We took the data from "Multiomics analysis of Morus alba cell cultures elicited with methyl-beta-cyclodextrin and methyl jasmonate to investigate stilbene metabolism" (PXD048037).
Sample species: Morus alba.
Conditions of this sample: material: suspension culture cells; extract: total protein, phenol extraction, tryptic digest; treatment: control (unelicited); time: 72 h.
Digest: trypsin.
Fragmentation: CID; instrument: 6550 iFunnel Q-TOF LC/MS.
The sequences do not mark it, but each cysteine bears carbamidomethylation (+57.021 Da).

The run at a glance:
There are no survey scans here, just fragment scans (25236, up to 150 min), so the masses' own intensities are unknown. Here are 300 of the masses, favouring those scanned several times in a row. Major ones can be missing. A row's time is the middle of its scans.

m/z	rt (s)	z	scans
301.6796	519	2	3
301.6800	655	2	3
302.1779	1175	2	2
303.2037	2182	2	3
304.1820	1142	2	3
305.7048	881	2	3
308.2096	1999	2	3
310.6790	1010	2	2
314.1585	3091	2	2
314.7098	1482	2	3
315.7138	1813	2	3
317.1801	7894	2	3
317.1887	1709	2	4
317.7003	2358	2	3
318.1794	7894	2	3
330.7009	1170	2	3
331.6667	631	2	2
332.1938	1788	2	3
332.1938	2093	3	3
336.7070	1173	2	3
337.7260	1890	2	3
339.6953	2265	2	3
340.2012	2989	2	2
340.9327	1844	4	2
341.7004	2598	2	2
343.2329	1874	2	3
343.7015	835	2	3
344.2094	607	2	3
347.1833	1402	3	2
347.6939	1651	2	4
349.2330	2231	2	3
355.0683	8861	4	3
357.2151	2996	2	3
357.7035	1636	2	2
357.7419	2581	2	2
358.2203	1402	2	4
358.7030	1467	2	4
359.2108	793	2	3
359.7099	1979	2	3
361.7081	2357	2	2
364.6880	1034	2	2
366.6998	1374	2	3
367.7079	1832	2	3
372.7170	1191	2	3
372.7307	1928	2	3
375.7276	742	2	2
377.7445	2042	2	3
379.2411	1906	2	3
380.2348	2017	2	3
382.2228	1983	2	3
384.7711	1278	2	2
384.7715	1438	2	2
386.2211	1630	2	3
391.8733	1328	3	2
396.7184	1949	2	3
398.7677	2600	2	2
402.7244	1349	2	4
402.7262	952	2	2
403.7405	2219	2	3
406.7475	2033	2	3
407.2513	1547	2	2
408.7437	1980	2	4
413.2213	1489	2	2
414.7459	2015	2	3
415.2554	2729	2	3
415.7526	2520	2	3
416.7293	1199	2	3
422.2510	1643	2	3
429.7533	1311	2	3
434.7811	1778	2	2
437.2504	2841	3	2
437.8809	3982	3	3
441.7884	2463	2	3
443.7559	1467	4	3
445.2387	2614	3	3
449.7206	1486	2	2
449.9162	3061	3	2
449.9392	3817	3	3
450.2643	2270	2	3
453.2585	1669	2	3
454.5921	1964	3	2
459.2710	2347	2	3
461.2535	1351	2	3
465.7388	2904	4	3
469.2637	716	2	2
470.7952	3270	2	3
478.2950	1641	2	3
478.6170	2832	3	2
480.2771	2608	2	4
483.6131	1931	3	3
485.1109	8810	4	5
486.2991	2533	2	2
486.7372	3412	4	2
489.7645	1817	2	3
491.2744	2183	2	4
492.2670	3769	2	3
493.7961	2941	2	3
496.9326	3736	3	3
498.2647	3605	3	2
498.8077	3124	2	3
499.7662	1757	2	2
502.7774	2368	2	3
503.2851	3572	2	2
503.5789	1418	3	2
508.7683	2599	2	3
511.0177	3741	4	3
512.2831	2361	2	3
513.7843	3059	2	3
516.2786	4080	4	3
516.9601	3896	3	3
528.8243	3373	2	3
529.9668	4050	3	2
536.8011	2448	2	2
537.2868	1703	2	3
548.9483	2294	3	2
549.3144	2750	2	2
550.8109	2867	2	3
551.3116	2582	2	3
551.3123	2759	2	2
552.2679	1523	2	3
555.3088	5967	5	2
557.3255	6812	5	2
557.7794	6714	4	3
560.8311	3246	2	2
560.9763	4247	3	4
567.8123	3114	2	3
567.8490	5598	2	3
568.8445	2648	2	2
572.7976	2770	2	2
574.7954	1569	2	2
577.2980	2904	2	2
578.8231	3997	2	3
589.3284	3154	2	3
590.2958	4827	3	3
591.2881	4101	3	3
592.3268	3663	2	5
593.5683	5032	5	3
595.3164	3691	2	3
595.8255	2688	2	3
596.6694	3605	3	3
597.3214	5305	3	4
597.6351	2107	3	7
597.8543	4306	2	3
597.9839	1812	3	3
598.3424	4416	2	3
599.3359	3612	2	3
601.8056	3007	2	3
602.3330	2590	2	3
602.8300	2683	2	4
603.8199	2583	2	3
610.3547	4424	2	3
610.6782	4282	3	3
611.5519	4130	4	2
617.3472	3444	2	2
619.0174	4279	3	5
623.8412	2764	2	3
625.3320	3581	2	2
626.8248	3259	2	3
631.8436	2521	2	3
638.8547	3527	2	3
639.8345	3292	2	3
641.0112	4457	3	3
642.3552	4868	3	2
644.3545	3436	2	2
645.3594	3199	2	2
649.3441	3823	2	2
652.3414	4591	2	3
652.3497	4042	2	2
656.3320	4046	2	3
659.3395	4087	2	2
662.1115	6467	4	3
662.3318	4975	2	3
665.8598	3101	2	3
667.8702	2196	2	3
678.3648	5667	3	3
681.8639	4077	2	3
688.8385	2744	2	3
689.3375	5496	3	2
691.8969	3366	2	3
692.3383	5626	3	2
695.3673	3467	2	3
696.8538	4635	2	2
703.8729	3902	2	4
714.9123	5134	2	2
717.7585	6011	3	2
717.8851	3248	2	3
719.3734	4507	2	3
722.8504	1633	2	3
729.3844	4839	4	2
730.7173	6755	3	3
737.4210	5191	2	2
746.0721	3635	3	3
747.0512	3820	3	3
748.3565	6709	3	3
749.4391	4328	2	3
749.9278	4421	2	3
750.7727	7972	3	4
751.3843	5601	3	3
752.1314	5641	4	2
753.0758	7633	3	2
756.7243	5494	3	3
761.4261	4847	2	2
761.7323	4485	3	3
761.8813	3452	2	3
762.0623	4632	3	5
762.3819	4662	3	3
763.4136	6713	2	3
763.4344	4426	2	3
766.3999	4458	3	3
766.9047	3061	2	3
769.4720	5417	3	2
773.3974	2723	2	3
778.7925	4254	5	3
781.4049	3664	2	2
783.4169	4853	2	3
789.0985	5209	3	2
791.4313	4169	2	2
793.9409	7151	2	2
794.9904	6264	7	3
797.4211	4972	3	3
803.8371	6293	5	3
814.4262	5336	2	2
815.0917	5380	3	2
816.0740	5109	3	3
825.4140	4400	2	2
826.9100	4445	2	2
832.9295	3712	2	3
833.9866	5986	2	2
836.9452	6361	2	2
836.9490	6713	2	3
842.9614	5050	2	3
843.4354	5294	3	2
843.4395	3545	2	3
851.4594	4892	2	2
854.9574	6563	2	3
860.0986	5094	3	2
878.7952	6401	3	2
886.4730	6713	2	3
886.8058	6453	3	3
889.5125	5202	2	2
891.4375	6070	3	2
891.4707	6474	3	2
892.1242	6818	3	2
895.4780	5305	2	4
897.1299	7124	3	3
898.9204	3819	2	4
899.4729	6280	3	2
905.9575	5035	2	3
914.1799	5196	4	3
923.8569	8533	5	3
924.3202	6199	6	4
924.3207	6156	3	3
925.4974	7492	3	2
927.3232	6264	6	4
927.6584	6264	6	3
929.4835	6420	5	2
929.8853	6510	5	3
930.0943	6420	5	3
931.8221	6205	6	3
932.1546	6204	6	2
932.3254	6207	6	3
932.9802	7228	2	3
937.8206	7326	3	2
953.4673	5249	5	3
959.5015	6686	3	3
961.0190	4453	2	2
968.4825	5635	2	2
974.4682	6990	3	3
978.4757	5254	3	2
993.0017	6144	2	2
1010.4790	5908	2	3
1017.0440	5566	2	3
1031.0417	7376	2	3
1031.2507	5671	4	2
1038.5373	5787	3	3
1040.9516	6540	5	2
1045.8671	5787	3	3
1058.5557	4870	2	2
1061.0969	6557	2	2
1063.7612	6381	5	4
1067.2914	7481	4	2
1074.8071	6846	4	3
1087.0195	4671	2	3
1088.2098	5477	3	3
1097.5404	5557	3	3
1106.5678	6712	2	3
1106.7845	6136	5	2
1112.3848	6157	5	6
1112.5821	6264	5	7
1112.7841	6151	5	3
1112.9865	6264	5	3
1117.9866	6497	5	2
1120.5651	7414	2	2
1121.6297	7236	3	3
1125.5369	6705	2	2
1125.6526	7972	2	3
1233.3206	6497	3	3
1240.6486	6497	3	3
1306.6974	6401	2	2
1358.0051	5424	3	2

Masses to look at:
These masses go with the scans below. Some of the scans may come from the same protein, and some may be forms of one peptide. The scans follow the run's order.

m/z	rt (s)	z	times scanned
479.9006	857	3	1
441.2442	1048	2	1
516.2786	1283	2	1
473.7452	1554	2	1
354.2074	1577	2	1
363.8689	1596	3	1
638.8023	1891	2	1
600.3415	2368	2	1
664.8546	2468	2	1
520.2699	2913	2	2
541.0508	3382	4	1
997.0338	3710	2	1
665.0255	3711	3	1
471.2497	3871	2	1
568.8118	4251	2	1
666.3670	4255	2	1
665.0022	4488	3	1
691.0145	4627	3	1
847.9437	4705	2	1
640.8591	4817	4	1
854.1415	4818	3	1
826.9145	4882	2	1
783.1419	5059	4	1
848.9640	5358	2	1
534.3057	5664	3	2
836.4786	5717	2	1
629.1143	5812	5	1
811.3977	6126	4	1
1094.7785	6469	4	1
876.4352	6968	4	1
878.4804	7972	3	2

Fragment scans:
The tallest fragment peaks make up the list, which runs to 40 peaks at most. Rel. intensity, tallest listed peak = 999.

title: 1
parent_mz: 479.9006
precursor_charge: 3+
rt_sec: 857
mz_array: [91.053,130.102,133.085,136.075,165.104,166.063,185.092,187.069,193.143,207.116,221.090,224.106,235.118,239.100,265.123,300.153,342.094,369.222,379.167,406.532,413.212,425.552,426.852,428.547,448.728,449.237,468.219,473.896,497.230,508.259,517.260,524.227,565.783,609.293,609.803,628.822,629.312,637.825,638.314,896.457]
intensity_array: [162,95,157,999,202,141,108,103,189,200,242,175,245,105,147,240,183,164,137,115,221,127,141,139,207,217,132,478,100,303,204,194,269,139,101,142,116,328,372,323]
Rank 1: YGSPHPAVTDHTR
Match confidence: firm
Source protein: mitochondrial processing peptidase (L484_021009, W9QID6, Morus notabilis)
Fragment assignments: imm(Y) (136.075) | internal-SP (185.092) | y3^2 (207.116) | b2 (221.090) | internal-PH (235.118) | y8^2 (448.728) | precursor-H2O^3 (473.896) | y9-H2O^2 (508.259) | y9^2 (517.260) | b5-H2O (524.227) | y10^2 (565.783) | y11^2 (609.293) | y12-H2O^2 (628.822) | y5 (629.312) | y12^2 (637.825) | y8 (896.457)

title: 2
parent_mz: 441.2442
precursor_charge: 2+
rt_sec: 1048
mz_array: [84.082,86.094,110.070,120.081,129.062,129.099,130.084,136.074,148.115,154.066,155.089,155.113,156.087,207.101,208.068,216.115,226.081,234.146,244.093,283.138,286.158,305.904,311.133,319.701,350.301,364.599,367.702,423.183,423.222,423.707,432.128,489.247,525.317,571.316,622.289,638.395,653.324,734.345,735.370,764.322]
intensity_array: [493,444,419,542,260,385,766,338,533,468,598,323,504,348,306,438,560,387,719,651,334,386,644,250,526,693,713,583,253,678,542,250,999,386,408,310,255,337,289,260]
Rank 1: (fo)-SQIHQLK
Match confidence: fair
Next best: S(fo)QIHQLK [speculative]
Positional isomers that this scan does not fully resolve.
Source protein: NHP2-like protein 1 (L484_020742, W9QUF8, Morus notabilis)
Fragment assignments for the first candidate: imm(K-NH3) (84.082) | imm(L/I) (86.094) | imm(H) (110.070) | y1-NH3 (130.084) | b2-H2O (226.081) | b2 (244.093) | y5^2 (319.701) | y4 (525.317) | b5 (622.289) | y5 (638.395) | b6 (735.370)

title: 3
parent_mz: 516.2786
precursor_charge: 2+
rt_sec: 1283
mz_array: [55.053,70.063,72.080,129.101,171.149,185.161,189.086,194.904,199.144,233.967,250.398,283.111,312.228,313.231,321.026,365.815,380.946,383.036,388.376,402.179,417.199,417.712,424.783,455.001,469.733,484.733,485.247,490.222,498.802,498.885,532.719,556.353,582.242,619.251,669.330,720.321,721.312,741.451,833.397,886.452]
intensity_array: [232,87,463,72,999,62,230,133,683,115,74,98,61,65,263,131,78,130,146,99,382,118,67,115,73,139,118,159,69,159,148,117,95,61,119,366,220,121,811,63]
Rank 1: VVITEEGER
Match confidence: fair
Source protein: Heme-binding-like protein (L484_023627, W9RGH7, Morus notabilis), if the peptide is right
Fragment assignments: imm(V) (72.080) | a2 (171.149) | b2 (199.144) | b3 (312.228) | y7^2 (417.199) | y4 (490.222) | y6 (720.321) | y7 (833.397)

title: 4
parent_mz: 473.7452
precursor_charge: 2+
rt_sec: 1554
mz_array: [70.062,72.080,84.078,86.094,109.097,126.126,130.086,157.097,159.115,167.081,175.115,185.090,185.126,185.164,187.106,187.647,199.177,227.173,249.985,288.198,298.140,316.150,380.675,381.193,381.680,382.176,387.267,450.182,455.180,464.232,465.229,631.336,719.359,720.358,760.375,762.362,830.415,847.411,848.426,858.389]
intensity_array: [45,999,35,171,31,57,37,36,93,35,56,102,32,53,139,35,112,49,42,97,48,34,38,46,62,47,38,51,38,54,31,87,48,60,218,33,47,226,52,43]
Rank 1: VSEEDVIR
Match confidence: firm
Source protein: mitochondrial processing peptidase (L484_021009, W9QID6, Morus notabilis)
Fragment assignments: imm(V) (72.080) | imm(L/I) (86.094) | a2 (159.115) | y1 (175.115) | b2 (187.106) | y2 (288.198) | b3-H2O (298.140) | b3 (316.150) | y3 (387.267) | precursor-NH3^2 (465.229) | y5 (631.336) | y6 (760.375) | y7 (847.411)

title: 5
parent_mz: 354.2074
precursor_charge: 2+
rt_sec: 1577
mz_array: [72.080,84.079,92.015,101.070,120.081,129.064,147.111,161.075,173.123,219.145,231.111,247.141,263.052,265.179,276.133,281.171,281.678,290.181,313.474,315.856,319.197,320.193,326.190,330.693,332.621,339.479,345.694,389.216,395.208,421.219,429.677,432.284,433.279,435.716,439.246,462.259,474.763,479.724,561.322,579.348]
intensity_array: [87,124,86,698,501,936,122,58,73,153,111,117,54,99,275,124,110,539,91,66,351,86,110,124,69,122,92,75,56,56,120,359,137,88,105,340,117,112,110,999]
Rank 1: none found

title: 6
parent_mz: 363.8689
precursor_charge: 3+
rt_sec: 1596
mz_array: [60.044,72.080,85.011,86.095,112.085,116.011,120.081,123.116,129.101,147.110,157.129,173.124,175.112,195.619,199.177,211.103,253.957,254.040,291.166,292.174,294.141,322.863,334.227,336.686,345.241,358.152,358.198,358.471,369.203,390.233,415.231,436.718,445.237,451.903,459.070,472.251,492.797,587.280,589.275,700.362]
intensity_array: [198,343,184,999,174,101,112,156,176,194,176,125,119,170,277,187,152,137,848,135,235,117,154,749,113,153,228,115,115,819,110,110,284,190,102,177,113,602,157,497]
Rank 1: SLRDDIVSGK
Match confidence: firm
Source protein: Peptidyl-prolyl cis-trans isomerase Pin1 (L484_026702, W9SN23, Morus notabilis)
Fragment assignments: a1 (60.044) | imm(V) (72.080) | imm(L/I) (86.095) | imm(R-NH3) (112.085) | y1-H2O (129.101) | y1 (147.110) | y4^2 (195.619) | y3 (291.166) | b5^2 (294.141) | precursor-NH3^3 (358.198) | y4 (390.233) | y8-NH3^2 (436.718) | y8^2 (445.237) | b4 (472.251) | b5 (587.280) | b6 (700.362)

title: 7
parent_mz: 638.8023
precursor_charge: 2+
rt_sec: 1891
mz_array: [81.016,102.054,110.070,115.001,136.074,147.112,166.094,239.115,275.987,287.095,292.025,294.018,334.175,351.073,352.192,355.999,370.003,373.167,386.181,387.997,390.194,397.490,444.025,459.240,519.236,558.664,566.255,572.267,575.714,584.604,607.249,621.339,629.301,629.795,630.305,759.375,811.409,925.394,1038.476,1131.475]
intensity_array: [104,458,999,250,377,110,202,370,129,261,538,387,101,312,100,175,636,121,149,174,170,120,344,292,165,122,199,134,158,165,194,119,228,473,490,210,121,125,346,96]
Rank 1: HTLGYWENEK
Match confidence: firm
Source protein: Succinate dehydrogenase [ubiquinone] flavoprotein subunit, mitochondrial (L484_026826, W9SD93, Morus notabilis)
Fragment assignments: imm(E) (102.054) | imm(H) (110.070) | imm(Y) (136.074) | y1 (147.112) | b2 (239.115) | internal-LGY (334.175) | b3 (352.192) | y3-NH3 (373.167) | y3 (390.194) | y4 (519.236) | precursor-H2O^2 (629.795) | y7 (925.394) | y8 (1038.476)

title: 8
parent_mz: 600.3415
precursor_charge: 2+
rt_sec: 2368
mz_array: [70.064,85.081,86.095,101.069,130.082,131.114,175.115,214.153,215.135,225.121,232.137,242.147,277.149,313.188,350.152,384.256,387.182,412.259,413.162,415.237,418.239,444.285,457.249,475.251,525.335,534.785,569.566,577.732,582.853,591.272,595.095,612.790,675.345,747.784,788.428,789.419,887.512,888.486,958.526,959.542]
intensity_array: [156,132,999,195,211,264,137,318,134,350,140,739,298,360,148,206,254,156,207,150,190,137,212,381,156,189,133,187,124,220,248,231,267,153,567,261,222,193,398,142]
Rank 1: IQAVIEAGVSGR
Match confidence: firm
Source protein: a variant or close relative of Importin subunit alpha (L484_006217, W9R5N1, Morus notabilis)
Fragment assignments: imm(L/I) (86.095) | a2 (214.153) | b2-NH3 (225.121) | y2 (232.137) | b2 (242.147) | b3 (313.188) | b4 (412.259) | y4 (418.239) | y5-H2O (457.249) | b5 (525.335) | y11-H2O^2 (534.785) | y7 (675.345) | y8 (788.428) | y9 (887.512) | y10 (958.526)

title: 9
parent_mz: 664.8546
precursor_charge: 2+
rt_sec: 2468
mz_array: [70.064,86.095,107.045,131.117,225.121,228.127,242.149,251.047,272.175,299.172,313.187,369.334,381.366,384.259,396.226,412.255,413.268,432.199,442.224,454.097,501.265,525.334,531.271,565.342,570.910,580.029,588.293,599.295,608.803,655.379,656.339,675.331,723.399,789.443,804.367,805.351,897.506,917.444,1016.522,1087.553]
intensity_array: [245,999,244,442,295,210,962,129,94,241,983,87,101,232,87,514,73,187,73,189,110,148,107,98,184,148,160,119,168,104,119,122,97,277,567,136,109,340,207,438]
Rank 1: IQAVIESGVCPR
Match confidence: firm
Source protein: Importin subunit alpha (L484_006217, W9R5N1, Morus notabilis)
Fragment assignments: imm(P) (70.064) | imm(L/I) (86.095) | b2-NH3 (225.121) | b2 (242.149) | y2 (272.175) | internal-QAV (299.172) | b3 (313.187) | a4 (384.259) | b4 (412.255) | y3 (432.199) | b5 (525.334) | y4 (531.271) | y5 (588.293) | y11-H2O^2 (599.295) | precursor-NH3^2 (656.339) | y6 (675.331) | b7-H2O (723.399) | y7 (804.367) | b9 (897.506) | y8 (917.444) | y9 (1016.522) | y10 (1087.553)

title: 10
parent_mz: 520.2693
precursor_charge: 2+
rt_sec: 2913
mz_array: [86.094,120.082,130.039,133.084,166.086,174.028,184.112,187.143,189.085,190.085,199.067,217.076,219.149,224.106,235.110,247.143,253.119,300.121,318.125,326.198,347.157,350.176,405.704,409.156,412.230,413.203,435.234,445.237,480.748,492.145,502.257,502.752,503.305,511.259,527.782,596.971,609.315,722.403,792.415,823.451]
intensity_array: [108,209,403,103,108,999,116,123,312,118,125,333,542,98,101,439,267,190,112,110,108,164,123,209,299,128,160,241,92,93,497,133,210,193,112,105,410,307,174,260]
Rank 1: DTTLDTFVK
Match confidence: good
Source protein: Heterogeneous nuclear ribonucleoprotein 27C (L484_004859, W9QFM0, Morus notabilis)
Fragment assignments: imm(L/I) (86.094) | imm(F) (120.082) | a2 (189.085) | b2-H2O (199.067) | b2 (217.076) | b3-H2O (300.121) | b3 (318.125) | y7^2 (412.230) | b4-H2O (413.203) | precursor-H2O^2 (511.259) | y5 (609.315) | y6 (722.403) | y7 (823.451)

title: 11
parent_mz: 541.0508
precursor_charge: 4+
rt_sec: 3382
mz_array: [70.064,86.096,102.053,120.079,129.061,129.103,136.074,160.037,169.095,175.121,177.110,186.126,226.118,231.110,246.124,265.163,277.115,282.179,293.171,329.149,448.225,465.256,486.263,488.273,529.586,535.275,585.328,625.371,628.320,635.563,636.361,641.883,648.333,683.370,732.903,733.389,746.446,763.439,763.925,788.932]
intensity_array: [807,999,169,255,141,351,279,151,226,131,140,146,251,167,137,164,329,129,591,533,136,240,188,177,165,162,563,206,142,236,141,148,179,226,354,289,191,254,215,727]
Rank 1: GKPQPQFEQVRPALPALER
Match confidence: good
Source protein: a variant or close relative of Importin subunit alpha (L484_006217, W9R5N1, Morus notabilis)
Fragment assignments: imm(P) (70.064) | imm(L/I) (86.096) | imm(F) (120.079) | b2-NH3 (169.095) | y1 (175.121) | b2 (186.126) | internal-PQ (226.118) | b3-H2O (265.163) | internal-PAL (282.179) | y5^2 (293.171) | b8-NH3^2 (448.225) | y5 (585.328) | y11^2 (625.371) | y13^2 (763.439) | b14^2 (788.932)

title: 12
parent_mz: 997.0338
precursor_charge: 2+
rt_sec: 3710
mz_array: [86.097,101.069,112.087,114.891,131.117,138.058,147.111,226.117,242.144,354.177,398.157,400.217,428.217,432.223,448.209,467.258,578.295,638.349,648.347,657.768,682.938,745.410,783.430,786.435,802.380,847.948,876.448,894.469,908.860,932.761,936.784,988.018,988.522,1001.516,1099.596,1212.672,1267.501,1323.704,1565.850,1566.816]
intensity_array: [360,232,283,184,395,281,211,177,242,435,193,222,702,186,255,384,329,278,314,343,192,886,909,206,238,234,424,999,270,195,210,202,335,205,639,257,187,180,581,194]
Rank 1: EGLQPQQLPASVPTSALEK
Match confidence: good
Source protein: Importin subunit alpha (L484_006217, W9R5N1, Morus notabilis)
Fragment assignments: imm(L/I) (86.097) | imm(Q) (101.069) | y1 (147.111) | internal-QP (226.117) | internal-QPQ (354.177) | a4 (400.217) | b4 (428.217) | internal-LQPQ (467.258) | y6 (648.347) | y7 (745.410) | y15^2 (783.430) | b8-H2O (876.448) | b8 (894.469) | precursor-H2O^2 (988.018) | precursor-NH3^2 (988.522) | y11 (1099.596) | y12 (1212.672) | y13-NH3 (1323.704) | y15 (1565.850)

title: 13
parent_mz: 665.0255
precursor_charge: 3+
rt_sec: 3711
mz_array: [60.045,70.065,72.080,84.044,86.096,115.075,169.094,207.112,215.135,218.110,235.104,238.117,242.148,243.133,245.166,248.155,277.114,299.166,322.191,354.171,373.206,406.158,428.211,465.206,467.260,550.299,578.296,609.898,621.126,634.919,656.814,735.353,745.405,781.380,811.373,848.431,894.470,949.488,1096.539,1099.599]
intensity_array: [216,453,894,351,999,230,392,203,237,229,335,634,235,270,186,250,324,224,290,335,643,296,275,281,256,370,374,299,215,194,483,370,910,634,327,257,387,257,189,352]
The same neutral mass as scan 12, in a different charge state and at about the same time. The peaks in common include scan 12's b4, b8, y7 and y11.
Rank 1: EGLQPQQLPASVPTSALEK
Match confidence: tentative
Source protein: Importin subunit alpha (L484_006217, W9R5N1, Morus notabilis), if the peptide is right
Fragment assignments: imm(S) (60.045) | imm(P) (70.065) | imm(V) (72.080) | imm(E-H2O) (84.044) | imm(L/I) (86.096) | internal-LQ (242.148) | internal-LE (243.133) | y7^2 (373.206) | b4 (428.211) | internal-LQPQ (467.260) | y11^2 (550.299) | y7 (745.405) | b7 (781.380) | b8 (894.470) | y11 (1099.599)

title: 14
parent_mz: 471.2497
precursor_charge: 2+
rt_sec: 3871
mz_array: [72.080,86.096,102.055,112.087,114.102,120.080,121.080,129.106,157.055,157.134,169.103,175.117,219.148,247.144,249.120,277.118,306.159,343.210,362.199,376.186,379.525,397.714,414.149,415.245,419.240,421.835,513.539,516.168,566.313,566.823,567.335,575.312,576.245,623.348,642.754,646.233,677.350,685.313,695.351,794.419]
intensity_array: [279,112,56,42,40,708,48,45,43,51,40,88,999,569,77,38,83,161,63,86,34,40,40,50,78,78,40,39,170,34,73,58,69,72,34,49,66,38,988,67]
Rank 1: FVEFLMR
Match confidence: firm
Source protein: Importin subunit alpha (L484_006217, W9R5N1, Morus notabilis)
Fragment assignments: imm(V) (72.080) | imm(L/I) (86.096) | imm(E) (102.055) | imm(R-NH3) (112.087) | imm(F) (120.080) | y1 (175.117) | a2 (219.148) | b2 (247.144) | internal-EF (277.118) | y2 (306.159) | b3 (376.186) | y6^2 (397.714) | y3 (419.240) | y4 (566.313) | y5-H2O (677.350) | y5 (695.351) | y6 (794.419)

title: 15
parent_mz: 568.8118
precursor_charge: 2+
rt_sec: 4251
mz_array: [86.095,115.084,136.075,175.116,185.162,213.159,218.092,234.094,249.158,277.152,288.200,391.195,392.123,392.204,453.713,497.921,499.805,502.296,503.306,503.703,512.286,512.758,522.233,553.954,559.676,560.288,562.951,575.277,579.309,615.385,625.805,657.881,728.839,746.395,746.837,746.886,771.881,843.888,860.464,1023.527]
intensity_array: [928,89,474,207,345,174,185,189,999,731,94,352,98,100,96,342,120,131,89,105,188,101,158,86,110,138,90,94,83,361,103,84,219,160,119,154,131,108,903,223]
Rank 1: LYNMIDVLR
Match confidence: firm
Source protein: 4-hydroxy-tetrahydrodipicolinate reductase (L484_016953, W9QQT4, Morus notabilis)
Fragment assignments: imm(L/I) (86.095) | imm(Y) (136.075) | y1 (175.116) | internal-VL-CO (185.162) | internal-VL (213.159) | a2 (249.158) | b2 (277.152) | y2 (288.200) | b3 (391.195) | y4 (502.296) | b4 (522.233) | precursor-NH3^2 (560.288) | y5 (615.385) | y7 (860.464) | y8 (1023.527)

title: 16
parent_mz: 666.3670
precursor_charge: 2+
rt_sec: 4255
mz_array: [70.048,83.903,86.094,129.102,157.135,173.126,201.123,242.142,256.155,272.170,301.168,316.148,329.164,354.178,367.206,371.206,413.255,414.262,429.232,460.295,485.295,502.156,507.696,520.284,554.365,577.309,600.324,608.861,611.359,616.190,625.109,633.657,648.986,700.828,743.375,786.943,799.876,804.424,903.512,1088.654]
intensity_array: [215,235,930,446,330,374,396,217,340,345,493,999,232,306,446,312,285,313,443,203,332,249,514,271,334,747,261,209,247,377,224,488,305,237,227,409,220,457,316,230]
Rank 1: SIDIVNIGPTFR
Match confidence: firm
Source protein: Dehydration responsive element binding transcription factor (DREB2C, W6FJ00, Morus notabilis)
Fragment assignments: imm(L/I) (86.094) | a2 (173.126) | b2 (201.123) | b3 (316.148) | b4 (429.232) | y4 (520.284) | y5 (577.309) | y7 (804.424) | y8 (903.512)

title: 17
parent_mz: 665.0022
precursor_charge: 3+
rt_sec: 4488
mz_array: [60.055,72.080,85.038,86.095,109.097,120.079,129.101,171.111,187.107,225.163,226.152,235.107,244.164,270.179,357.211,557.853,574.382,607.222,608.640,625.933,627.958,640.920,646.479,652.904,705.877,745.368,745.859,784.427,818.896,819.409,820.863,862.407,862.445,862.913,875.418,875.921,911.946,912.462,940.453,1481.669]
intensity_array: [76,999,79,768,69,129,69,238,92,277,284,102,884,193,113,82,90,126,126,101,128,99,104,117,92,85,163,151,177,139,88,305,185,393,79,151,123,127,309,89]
Rank 1: LGVSFDMDQIQMIRDPK
Match confidence: good
Source protein: 4-hydroxy-tetrahydrodipicolinate reductase (L484_016953, W9QQT4, Morus notabilis)
Fragment assignments: imm(V) (72.080) | imm(L/I) (86.095) | imm(F) (120.079) | y1-H2O (129.101) | b2 (171.111) | internal-VS (187.107) | y2-H2O (226.152) | internal-SF (235.107) | y2 (244.164) | b3 (270.179) | b4 (357.211) | y12^2 (745.368) | y13^2 (818.896) | y14^2 (862.407) | y14^2+i (862.913) | b15^2 (875.418) | b15^2+i (875.921) | y15^2 (911.946) | y16^2 (940.453)

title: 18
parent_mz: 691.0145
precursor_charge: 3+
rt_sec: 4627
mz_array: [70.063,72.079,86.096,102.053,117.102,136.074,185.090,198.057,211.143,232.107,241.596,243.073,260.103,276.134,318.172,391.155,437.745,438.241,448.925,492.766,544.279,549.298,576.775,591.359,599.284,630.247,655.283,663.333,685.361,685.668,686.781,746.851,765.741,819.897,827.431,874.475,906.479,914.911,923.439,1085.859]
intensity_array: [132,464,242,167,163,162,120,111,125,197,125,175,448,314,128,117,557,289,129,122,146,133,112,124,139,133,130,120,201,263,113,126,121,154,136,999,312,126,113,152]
Rank 1: VCPSHILDFQPGEAFVVR
Match confidence: tentative
Source protein: Carbonic anhydrase (L484_027772, W9S1R3, Morus notabilis), if the peptide is right
Fragment assignments: imm(P) (70.063) | imm(V) (72.079) | imm(L/I) (86.096) | internal-PS (185.090) | b2 (260.103) | internal-FQ (276.134) | y8^2 (437.745) | y9-H2O^2 (492.766) | y5 (591.359) | b10^2 (599.284) | y8 (874.475) | y16^2 (906.479)

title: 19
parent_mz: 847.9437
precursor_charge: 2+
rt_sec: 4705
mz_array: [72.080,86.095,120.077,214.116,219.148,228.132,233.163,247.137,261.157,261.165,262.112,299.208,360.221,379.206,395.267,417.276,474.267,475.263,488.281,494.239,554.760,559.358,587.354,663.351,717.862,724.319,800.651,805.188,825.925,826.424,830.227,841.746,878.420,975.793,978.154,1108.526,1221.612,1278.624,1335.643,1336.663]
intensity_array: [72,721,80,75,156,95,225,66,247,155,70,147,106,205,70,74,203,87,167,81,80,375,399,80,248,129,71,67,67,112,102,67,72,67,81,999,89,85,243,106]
Rank 1: IFVGGLPSSLTEDGFR
Match confidence: firm
Source protein: DAZ-associated protein 1 (L484_005944, W9QSX8, Morus notabilis)
Fragment assignments: imm(V) (72.080) | imm(L/I) (86.095) | internal-VGG (214.116) | internal-GGL (228.132) | a2 (233.163) | b2 (261.157) | b3 (360.221) | y3 (379.206) | b5 (474.267) | y4 (494.239) | y10^2 (554.760) | a6 (559.358) | b6 (587.354) | y14^2 (717.862) | y6 (724.319) | y10 (1108.526) | y11 (1221.612) | y12 (1278.624) | y13 (1335.643)

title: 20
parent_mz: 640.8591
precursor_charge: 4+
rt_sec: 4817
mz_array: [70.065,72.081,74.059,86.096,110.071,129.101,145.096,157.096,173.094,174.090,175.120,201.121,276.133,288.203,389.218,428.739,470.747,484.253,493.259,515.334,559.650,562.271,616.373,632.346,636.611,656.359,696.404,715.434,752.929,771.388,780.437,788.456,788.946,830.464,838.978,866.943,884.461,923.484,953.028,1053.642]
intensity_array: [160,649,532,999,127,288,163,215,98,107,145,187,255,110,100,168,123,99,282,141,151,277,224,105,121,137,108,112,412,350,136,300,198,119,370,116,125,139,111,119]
Rank 1: LKEEGVDITANSLHPGAIVTNLLR
Match confidence: firm
Source protein: Short-chain dehydrogenase TIC 32 (L484_024263, W9QPK6, Morus notabilis)
Fragment assignments: imm(P) (70.065) | imm(V) (72.081) | imm(T) (74.059) | imm(L/I) (86.096) | imm(H) (110.071) | internal-GV-CO (129.101) | internal-GV (157.096) | y1 (175.120) | internal-SL (201.121) | y2 (288.203) | b9-H2O^2 (484.253) | b9^2 (493.259) | y4 (515.334) | y16^3 (559.650) | y5 (616.373) | precursor-NH3^4 (636.611) | b6 (656.359) | y6 (715.434) | y14^2 (752.929) | b7 (771.388) | y15^2 (788.456) | y16-NH3^2 (830.464) | y16^2 (838.978) | b17^2 (866.943) | b8 (884.461) | b18^2 (923.484) | y18^2 (953.028) | y10 (1053.642)

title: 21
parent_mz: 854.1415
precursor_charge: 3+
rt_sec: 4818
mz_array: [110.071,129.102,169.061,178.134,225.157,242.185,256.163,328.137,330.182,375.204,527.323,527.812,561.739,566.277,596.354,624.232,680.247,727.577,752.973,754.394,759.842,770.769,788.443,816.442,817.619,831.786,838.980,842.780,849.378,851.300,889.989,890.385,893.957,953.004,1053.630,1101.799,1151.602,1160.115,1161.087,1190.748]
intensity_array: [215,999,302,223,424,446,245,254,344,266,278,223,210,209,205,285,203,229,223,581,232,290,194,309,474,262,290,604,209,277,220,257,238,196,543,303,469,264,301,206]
Same neutral mass as scan 20, in a different charge state and at about the same time. The peaks in common include scan 20's y10, y15^2 and y16^2.
Rank 1: LKEEGVDITANSLHPGAIVTNLLR
Match confidence: tentative
Source protein: Short-chain dehydrogenase TIC 32 (L484_024263, W9QPK6, Morus notabilis), if the peptide is right
Fragment assignments: imm(H) (110.071) | b2-NH3 (225.157) | b2 (242.185) | y10^2 (527.323) | b14^2 (754.394) | y15^2 (788.443) | y23^3 (816.442) | y16^2 (838.980) | y10 (1053.630) | y22-NH3^2 (1151.602) | y22^2 (1160.115)

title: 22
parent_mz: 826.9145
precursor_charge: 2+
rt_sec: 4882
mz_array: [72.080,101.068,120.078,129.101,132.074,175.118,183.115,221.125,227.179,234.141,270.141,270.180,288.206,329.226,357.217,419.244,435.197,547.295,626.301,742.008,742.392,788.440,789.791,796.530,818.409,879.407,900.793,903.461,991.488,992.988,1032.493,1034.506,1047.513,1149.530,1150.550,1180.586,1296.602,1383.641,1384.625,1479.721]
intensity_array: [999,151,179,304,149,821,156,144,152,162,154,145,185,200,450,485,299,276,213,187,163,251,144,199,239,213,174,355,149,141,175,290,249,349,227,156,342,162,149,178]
Rank 1: LGVSFDMDQIQMIR
Match confidence: firm
Source protein: 4-hydroxy-tetrahydrodipicolinate reductase (L484_016953, W9QQT4, Morus notabilis)
Fragment assignments: imm(V) (72.080) | imm(F) (120.078) | y1 (175.118) | b3 (270.180) | y2 (288.206) | b4 (357.217) | y3 (419.244) | y4 (547.295) | y6 (788.440) | precursor-NH3^2 (818.409) | y7 (903.461) | y8 (1034.506) | y9 (1149.530) | y10 (1296.602) | y11 (1383.641)

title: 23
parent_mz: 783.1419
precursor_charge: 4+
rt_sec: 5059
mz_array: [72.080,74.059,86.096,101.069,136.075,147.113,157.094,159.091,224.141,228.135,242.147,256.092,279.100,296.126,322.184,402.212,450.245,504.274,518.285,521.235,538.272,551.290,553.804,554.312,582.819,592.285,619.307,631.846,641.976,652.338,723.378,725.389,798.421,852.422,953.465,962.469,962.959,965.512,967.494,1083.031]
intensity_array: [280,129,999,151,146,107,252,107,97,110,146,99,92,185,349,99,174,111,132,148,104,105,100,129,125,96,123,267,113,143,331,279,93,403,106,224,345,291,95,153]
Rank 1: KLEHLPSMVAGVWSDDSALQLEATTQFR
Match confidence: good
Source protein: Importin subunit alpha (L484_006217, W9R5N1, Morus notabilis)
Fragment assignments: imm(V) (72.080) | imm(T) (74.059) | imm(L/I) (86.096) | imm(Q) (101.069) | imm(W) (159.091) | internal-VAG (228.135) | internal-LQ (242.147) | y2 (322.184) | y3 (450.245) | b9^2 (518.285) | y9-H2O^2 (538.272) | y4 (551.290) | b10^2 (553.804) | b12^2 (631.846) | b18^3 (641.976) | y5 (652.338) | y6 (723.378) | y7 (852.422) | b18-H2O^2 (953.465) | b18^2 (962.469) | y8 (965.512) | b20^2 (1083.031)

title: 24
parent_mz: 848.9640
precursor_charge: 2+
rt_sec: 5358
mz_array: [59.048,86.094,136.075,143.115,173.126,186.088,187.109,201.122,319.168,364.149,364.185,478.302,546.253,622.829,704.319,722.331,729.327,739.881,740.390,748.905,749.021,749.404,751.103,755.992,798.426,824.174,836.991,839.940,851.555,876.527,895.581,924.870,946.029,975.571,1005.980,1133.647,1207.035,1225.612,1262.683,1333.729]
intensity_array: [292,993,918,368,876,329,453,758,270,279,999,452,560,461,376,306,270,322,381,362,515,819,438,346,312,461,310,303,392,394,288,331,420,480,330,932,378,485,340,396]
Rank 1: SIYAEGTVDAVLFLAK
Match confidence: good
Source protein: 4-hydroxy-tetrahydrodipicolinate reductase (L484_016953, W9QQT4, Morus notabilis)
Fragment assignments: imm(L/I) (86.094) | imm(Y) (136.075) | a2 (173.126) | b2 (201.122) | internal-YAE (364.149) | b3 (364.185) | y4 (478.302) | b5-H2O (546.253) | b7-H2O (704.319) | b7 (722.331) | y14-H2O^2 (739.881) | y14-NH3^2 (740.390) | y14^2 (748.905) | precursor-H2O^2 (839.940) | y8 (876.527) | y9 (975.571) | y11 (1133.647) | y12 (1262.683) | y13 (1333.729)

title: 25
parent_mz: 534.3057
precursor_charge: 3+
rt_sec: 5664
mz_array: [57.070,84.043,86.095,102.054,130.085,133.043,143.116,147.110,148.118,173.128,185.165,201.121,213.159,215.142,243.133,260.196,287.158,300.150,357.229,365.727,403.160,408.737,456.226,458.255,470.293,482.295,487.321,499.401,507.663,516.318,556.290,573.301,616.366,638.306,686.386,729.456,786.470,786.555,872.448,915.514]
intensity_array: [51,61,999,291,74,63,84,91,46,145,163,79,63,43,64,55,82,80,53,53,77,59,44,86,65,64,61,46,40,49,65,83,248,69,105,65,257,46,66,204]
Rank 1: IVTVCLEGLENILK
Match confidence: firm
Source protein: Importin subunit alpha (L484_006217, W9R5N1, Morus notabilis)
Fragment assignments: imm(E-H2O) (84.043) | imm(L/I) (86.095) | imm(E) (102.054) | y1-NH3 (130.085) | imm(C(cam)) (133.043) | y1 (147.110) | internal-VT-CO (173.128) | a2 (185.165) | internal-VT (201.121) | b2 (213.159) | internal-LE (243.133) | y2 (260.196) | internal-CLE (403.160) | y8^2 (458.255) | y4-NH3 (470.293) | y4 (487.321) | b5 (573.301) | y5 (616.366) | b6 (686.386) | y6 (729.456) | y7 (786.470) | b8 (872.448) | y8 (915.514)

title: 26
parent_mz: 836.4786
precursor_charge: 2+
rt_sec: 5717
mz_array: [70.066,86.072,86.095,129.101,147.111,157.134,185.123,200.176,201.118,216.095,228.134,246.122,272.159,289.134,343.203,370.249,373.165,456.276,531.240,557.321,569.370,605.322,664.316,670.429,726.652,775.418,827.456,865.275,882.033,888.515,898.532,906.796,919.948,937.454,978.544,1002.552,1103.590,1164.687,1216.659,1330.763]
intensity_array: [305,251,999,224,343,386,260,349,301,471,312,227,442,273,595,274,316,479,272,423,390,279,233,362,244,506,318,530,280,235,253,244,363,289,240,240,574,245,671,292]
Rank 1: SALAILTNLGLIEESK
Match confidence: firm
Source protein: Methylenetetrahydrofolate reductase (L484_024666, W9R4J3, Morus notabilis)
Fragment assignments: imm(L/I) (86.095) | y1-H2O (129.101) | y1 (147.111) | internal-NL (228.134) | b3 (272.159) | b4 (343.203) | b5 (456.276) | b6 (569.370) | y5 (605.322) | y7 (775.418) | y8 (888.515) | y9 (1002.552) | y10 (1103.590) | y11 (1216.659)

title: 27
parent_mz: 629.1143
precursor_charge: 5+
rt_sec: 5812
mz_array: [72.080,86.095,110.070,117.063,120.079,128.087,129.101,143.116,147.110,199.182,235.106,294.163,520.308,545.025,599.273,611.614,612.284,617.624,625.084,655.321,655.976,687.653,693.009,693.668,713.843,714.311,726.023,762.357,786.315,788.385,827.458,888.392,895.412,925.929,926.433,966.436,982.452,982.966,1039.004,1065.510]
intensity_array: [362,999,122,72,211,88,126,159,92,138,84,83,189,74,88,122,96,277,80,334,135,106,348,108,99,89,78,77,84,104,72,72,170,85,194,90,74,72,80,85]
Rank 1: LGLSDFFDAVIIGSECDHAKPHPDPYLK
Match confidence: good
Source protein: Phosphorylated carbohydrates phosphatase (L484_023341, W9S5E8, Morus notabilis)
Fragment assignments: imm(V) (72.080) | imm(L/I) (86.095) | imm(H) (110.070) | imm(F) (120.079) | y1-H2O (129.101) | a2 (143.116) | y1 (147.110) | y4 (520.308) | y16^3 (617.624) | y17^3 (655.321) | y18^3 (693.009) | b20^3 (726.023) | y15-H2O^2 (888.392) | b8 (895.412) | y16^2 (925.929) | b9 (966.436) | y17^2 (982.452) | y18^2 (1039.004) | b10 (1065.510)

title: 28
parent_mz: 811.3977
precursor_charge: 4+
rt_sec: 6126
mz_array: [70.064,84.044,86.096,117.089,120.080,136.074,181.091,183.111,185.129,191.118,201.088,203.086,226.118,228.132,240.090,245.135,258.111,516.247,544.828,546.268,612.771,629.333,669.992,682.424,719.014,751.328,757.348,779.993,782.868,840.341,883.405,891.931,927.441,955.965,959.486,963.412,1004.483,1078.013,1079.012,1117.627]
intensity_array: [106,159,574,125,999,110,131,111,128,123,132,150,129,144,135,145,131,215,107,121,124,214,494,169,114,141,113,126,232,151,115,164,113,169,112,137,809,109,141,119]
Rank 1: LAAMEIMAEQFPGAFAGYSLQVMESHQASK
Match confidence: good
Source protein: 4-hydroxy-tetrahydrodipicolinate reductase (L484_016953, W9QQT4, Morus notabilis)
Fragment assignments: imm(P) (70.064) | imm(E-H2O) (84.044) | imm(L/I) (86.096) | imm(F) (120.080) | imm(Y) (136.074) | b2 (185.129) | internal-AE (201.088) | internal-AM (203.086) | internal-PGA (226.118) | internal-QV (228.132) | b5 (516.247) | b6 (629.333) | y19^3 (669.992) | y20^3 (719.014) | y14^2 (782.868) | y16-NH3^2 (883.405) | y16^2 (891.931) | y17^2 (927.441) | y18^2 (955.965) | y19^2 (1004.483) | y20^2 (1078.013)

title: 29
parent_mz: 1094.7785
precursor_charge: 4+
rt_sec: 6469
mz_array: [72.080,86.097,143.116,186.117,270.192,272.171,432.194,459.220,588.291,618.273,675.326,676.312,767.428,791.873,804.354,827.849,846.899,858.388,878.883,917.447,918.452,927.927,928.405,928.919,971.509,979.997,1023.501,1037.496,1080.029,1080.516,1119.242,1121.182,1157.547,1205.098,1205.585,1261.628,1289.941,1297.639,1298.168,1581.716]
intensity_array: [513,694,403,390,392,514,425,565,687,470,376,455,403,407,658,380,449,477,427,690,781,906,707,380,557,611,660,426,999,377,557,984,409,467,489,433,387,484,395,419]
Compared with scan 9, this peptide measures about 3047.39 Da heavier. The peaks in common include that scan's y2, y3, y5, y6, y7 and y8.
Rank 1: LIHSNDEEVLTDACWALSYLSDGTNDKIQAVIESGVCPR
Match confidence: good
Source protein: Importin subunit alpha (L484_006217, W9R5N1, Morus notabilis)
Fragment assignments: imm(V) (72.080) | imm(L/I) (86.097) | y2 (272.171) | y3 (432.194) | y8^2 (459.220) | y5 (588.291) | y6 (675.326) | y7 (804.354) | y8 (917.447) | y8+i (918.452) | b16^2 (927.927) | y18^2 (979.997) | y19^2 (1023.501) | b9 (1037.496) | y20^2 (1080.029) | b20-NH3^2 (1157.547) | y22^2 (1205.098) | y23^2 (1261.628)

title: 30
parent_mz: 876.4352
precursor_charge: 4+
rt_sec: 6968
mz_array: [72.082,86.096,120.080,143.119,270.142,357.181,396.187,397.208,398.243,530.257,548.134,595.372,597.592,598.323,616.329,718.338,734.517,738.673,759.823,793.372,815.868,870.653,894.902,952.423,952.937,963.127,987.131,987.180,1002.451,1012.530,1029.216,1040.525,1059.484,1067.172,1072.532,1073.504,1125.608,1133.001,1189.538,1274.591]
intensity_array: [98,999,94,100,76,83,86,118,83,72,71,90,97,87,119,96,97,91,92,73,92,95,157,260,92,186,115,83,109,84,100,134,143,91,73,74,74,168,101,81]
Rank 1: SSLSGLAPLEGILFDVDGTLCDSDPLHHYAFR
Match confidence: good
Source protein: Phosphorylated carbohydrates phosphatase (L484_023341, W9S5E8, Morus notabilis)
Fragment assignments: imm(V) (72.082) | imm(L/I) (86.096) | imm(F) (120.080) | b3-H2O (270.142) | b4-H2O (357.181) | internal-PLEG (397.208) | b7-H2O (598.323) | b7 (616.329) | y20^3 (793.372) | y13^2 (815.868) | y15^2 (894.902) | y16^2 (952.423) | y25^3 (963.127) | b11 (1012.530) | y8 (1040.525) | y18^2 (1059.484) | y29^3 (1072.532) | b12 (1125.608) | y19^2 (1133.001) | y20^2 (1189.538) | y22^2 (1274.591)

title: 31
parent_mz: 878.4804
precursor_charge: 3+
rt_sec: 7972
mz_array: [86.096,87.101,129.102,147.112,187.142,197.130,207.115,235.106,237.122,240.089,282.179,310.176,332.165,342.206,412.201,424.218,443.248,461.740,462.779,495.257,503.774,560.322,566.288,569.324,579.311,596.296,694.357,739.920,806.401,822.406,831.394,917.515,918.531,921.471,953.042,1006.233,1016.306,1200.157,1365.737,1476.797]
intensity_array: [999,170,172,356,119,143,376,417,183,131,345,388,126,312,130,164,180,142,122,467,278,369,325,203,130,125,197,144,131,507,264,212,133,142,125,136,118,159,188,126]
Rank 1: AYPLADAQLTITILDLVQQAANYK
Match confidence: good
Source protein: NHP2-like protein 1 (L484_020742, W9QUF8, Morus notabilis)
Fragment assignments: imm(L/I) (86.096) | imm(L/I)+i (87.101) | y1-H2O (129.102) | y1 (147.112) | a2 (207.115) | b2 (235.106) | internal-PLA (282.179) | y2 (310.176) | b3 (332.165) | y3 (424.218) | internal-TILD (443.248) | y4 (495.257) | y5 (566.288) | y6 (694.357) | y7 (822.406) | y8 (921.471) | y22^2 (1200.157) | y13 (1476.797)

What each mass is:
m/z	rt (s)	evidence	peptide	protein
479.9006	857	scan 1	YGSPHPAVTDHTR	mitochondrial processing peptidase (W9QID6)
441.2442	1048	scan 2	(fo)-SQIHQLK (site uncertain)	NHP2-like protein 1 (W9QUF8)
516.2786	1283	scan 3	VVITEEGER (uncertain)	Heme-binding-like protein (W9RGH7), if the peptide is right
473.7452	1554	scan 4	VSEEDVIR	mitochondrial processing peptidase (W9QID6)
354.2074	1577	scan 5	no label	-
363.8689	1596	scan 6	SLRDDIVSGK	Peptidyl-prolyl cis-trans isomerase Pin1 (W9SN23)
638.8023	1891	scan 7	HTLGYWENEK	Succinate dehydrogenase [ubiquinone] flavoprotein subunit, mitochondrial (W9SD93)
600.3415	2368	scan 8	IQAVIEAGVSGR	a variant or close relative of Importin subunit alpha (W9R5N1)
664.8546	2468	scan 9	IQAVIESGVCPR	Importin subunit alpha (W9R5N1)
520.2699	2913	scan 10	DTTLDTFVK	Heterogeneous nuclear ribonucleoprotein 27C (W9QFM0)
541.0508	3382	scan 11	GKPQPQFEQVRPALPALER	a variant or close relative of Importin subunit alpha (W9R5N1)
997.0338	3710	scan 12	EGLQPQQLPASVPTSALEK	Importin subunit alpha (W9R5N1)
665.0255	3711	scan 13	EGLQPQQLPASVPTSALEK (uncertain)	Importin subunit alpha (W9R5N1), if the peptide is right
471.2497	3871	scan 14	FVEFLMR	Importin subunit alpha (W9R5N1)
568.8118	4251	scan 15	LYNMIDVLR	4-hydroxy-tetrahydrodipicolinate reductase (W9QQT4)
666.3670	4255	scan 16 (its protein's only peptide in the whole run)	SIDIVNIGPTFR	DREB2C (rests on one peptide)
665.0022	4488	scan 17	LGVSFDMDQIQMIRDPK	4-hydroxy-tetrahydrodipicolinate reductase (W9QQT4)
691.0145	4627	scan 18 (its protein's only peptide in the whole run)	VCPSHILDFQPGEAFVVR (uncertain)	Carbonic anhydrase (W9S1R3), if the peptide is right (rests on one peptide)
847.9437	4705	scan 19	IFVGGLPSSLTEDGFR	DAZ-associated protein 1 (W9QSX8)
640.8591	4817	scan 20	LKEEGVDITANSLHPGAIVTNLLR	Short-chain dehydrogenase TIC 32 (W9QPK6)
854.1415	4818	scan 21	LKEEGVDITANSLHPGAIVTNLLR (uncertain)	Short-chain dehydrogenase TIC 32 (W9QPK6), if the peptide is right
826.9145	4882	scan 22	LGVSFDMDQIQMIR	4-hydroxy-tetrahydrodipicolinate reductase (W9QQT4)
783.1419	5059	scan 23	KLEHLPSMVAGVWSDDSALQLEATTQFR	Importin subunit alpha (W9R5N1)
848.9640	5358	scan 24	SIYAEGTVDAVLFLAK	4-hydroxy-tetrahydrodipicolinate reductase (W9QQT4)
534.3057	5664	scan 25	IVTVCLEGLENILK	Importin subunit alpha (W9R5N1)
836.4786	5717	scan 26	SALAILTNLGLIEESK	Methylenetetrahydrofolate reductase (W9R4J3)
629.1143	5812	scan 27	LGLSDFFDAVIIGSECDHAKPHPDPYLK	Phosphorylated carbohydrates phosphatase (W9S5E8)
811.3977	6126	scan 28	LAAMEIMAEQFPGAFAGYSLQVMESHQASK	4-hydroxy-tetrahydrodipicolinate reductase (W9QQT4)
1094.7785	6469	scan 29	LIHSNDEEVLTDACWALSYLSDGTNDKIQAVIESGVCPR	Importin subunit alpha (W9R5N1)
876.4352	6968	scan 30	SSLSGLAPLEGILFDVDGTLCDSDPLHHYAFR	Phosphorylated carbohydrates phosphatase (W9S5E8)
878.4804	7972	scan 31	AYPLADAQLTITILDLVQQAANYK	NHP2-like protein 1 (W9QUF8)

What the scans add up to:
- Scans 1 and 4: 2 peptides of mitochondrial processing peptidase (L484_021009, W9QID6, Morus notabilis). These scans cover residues 81-93 and 437-444 of its 534 residues.
- Scans 2 and 31: 2 peptides of NHP2-like protein 1 (L484_020742, W9QUF8, Morus notabilis). These scans cover residues 64-87 and 168-174 of its 182 residues.
- Scans 8, 9, 11, 12, 14, 23, 25 and 29: 8 peptides of Importin subunit alpha (L484_006217, W9R5N1, Morus notabilis) or of its close relatives. Scan 13 may belong here too.
- Scans 15, 17, 22, 24 and 28: 5 peptides of 4-hydroxy-tetrahydrodipicolinate reductase (L484_016953, W9QQT4, Morus notabilis). These scans cover residues 188-217, 234-250, 292-307 and 317-325 of its 330 residues.
- Scans 27 and 30: 2 peptides of Phosphorylated carbohydrates phosphatase (L484_023341, W9S5E8, Morus notabilis). These scans cover residues 14-45 and 145-172 of its 251 residues.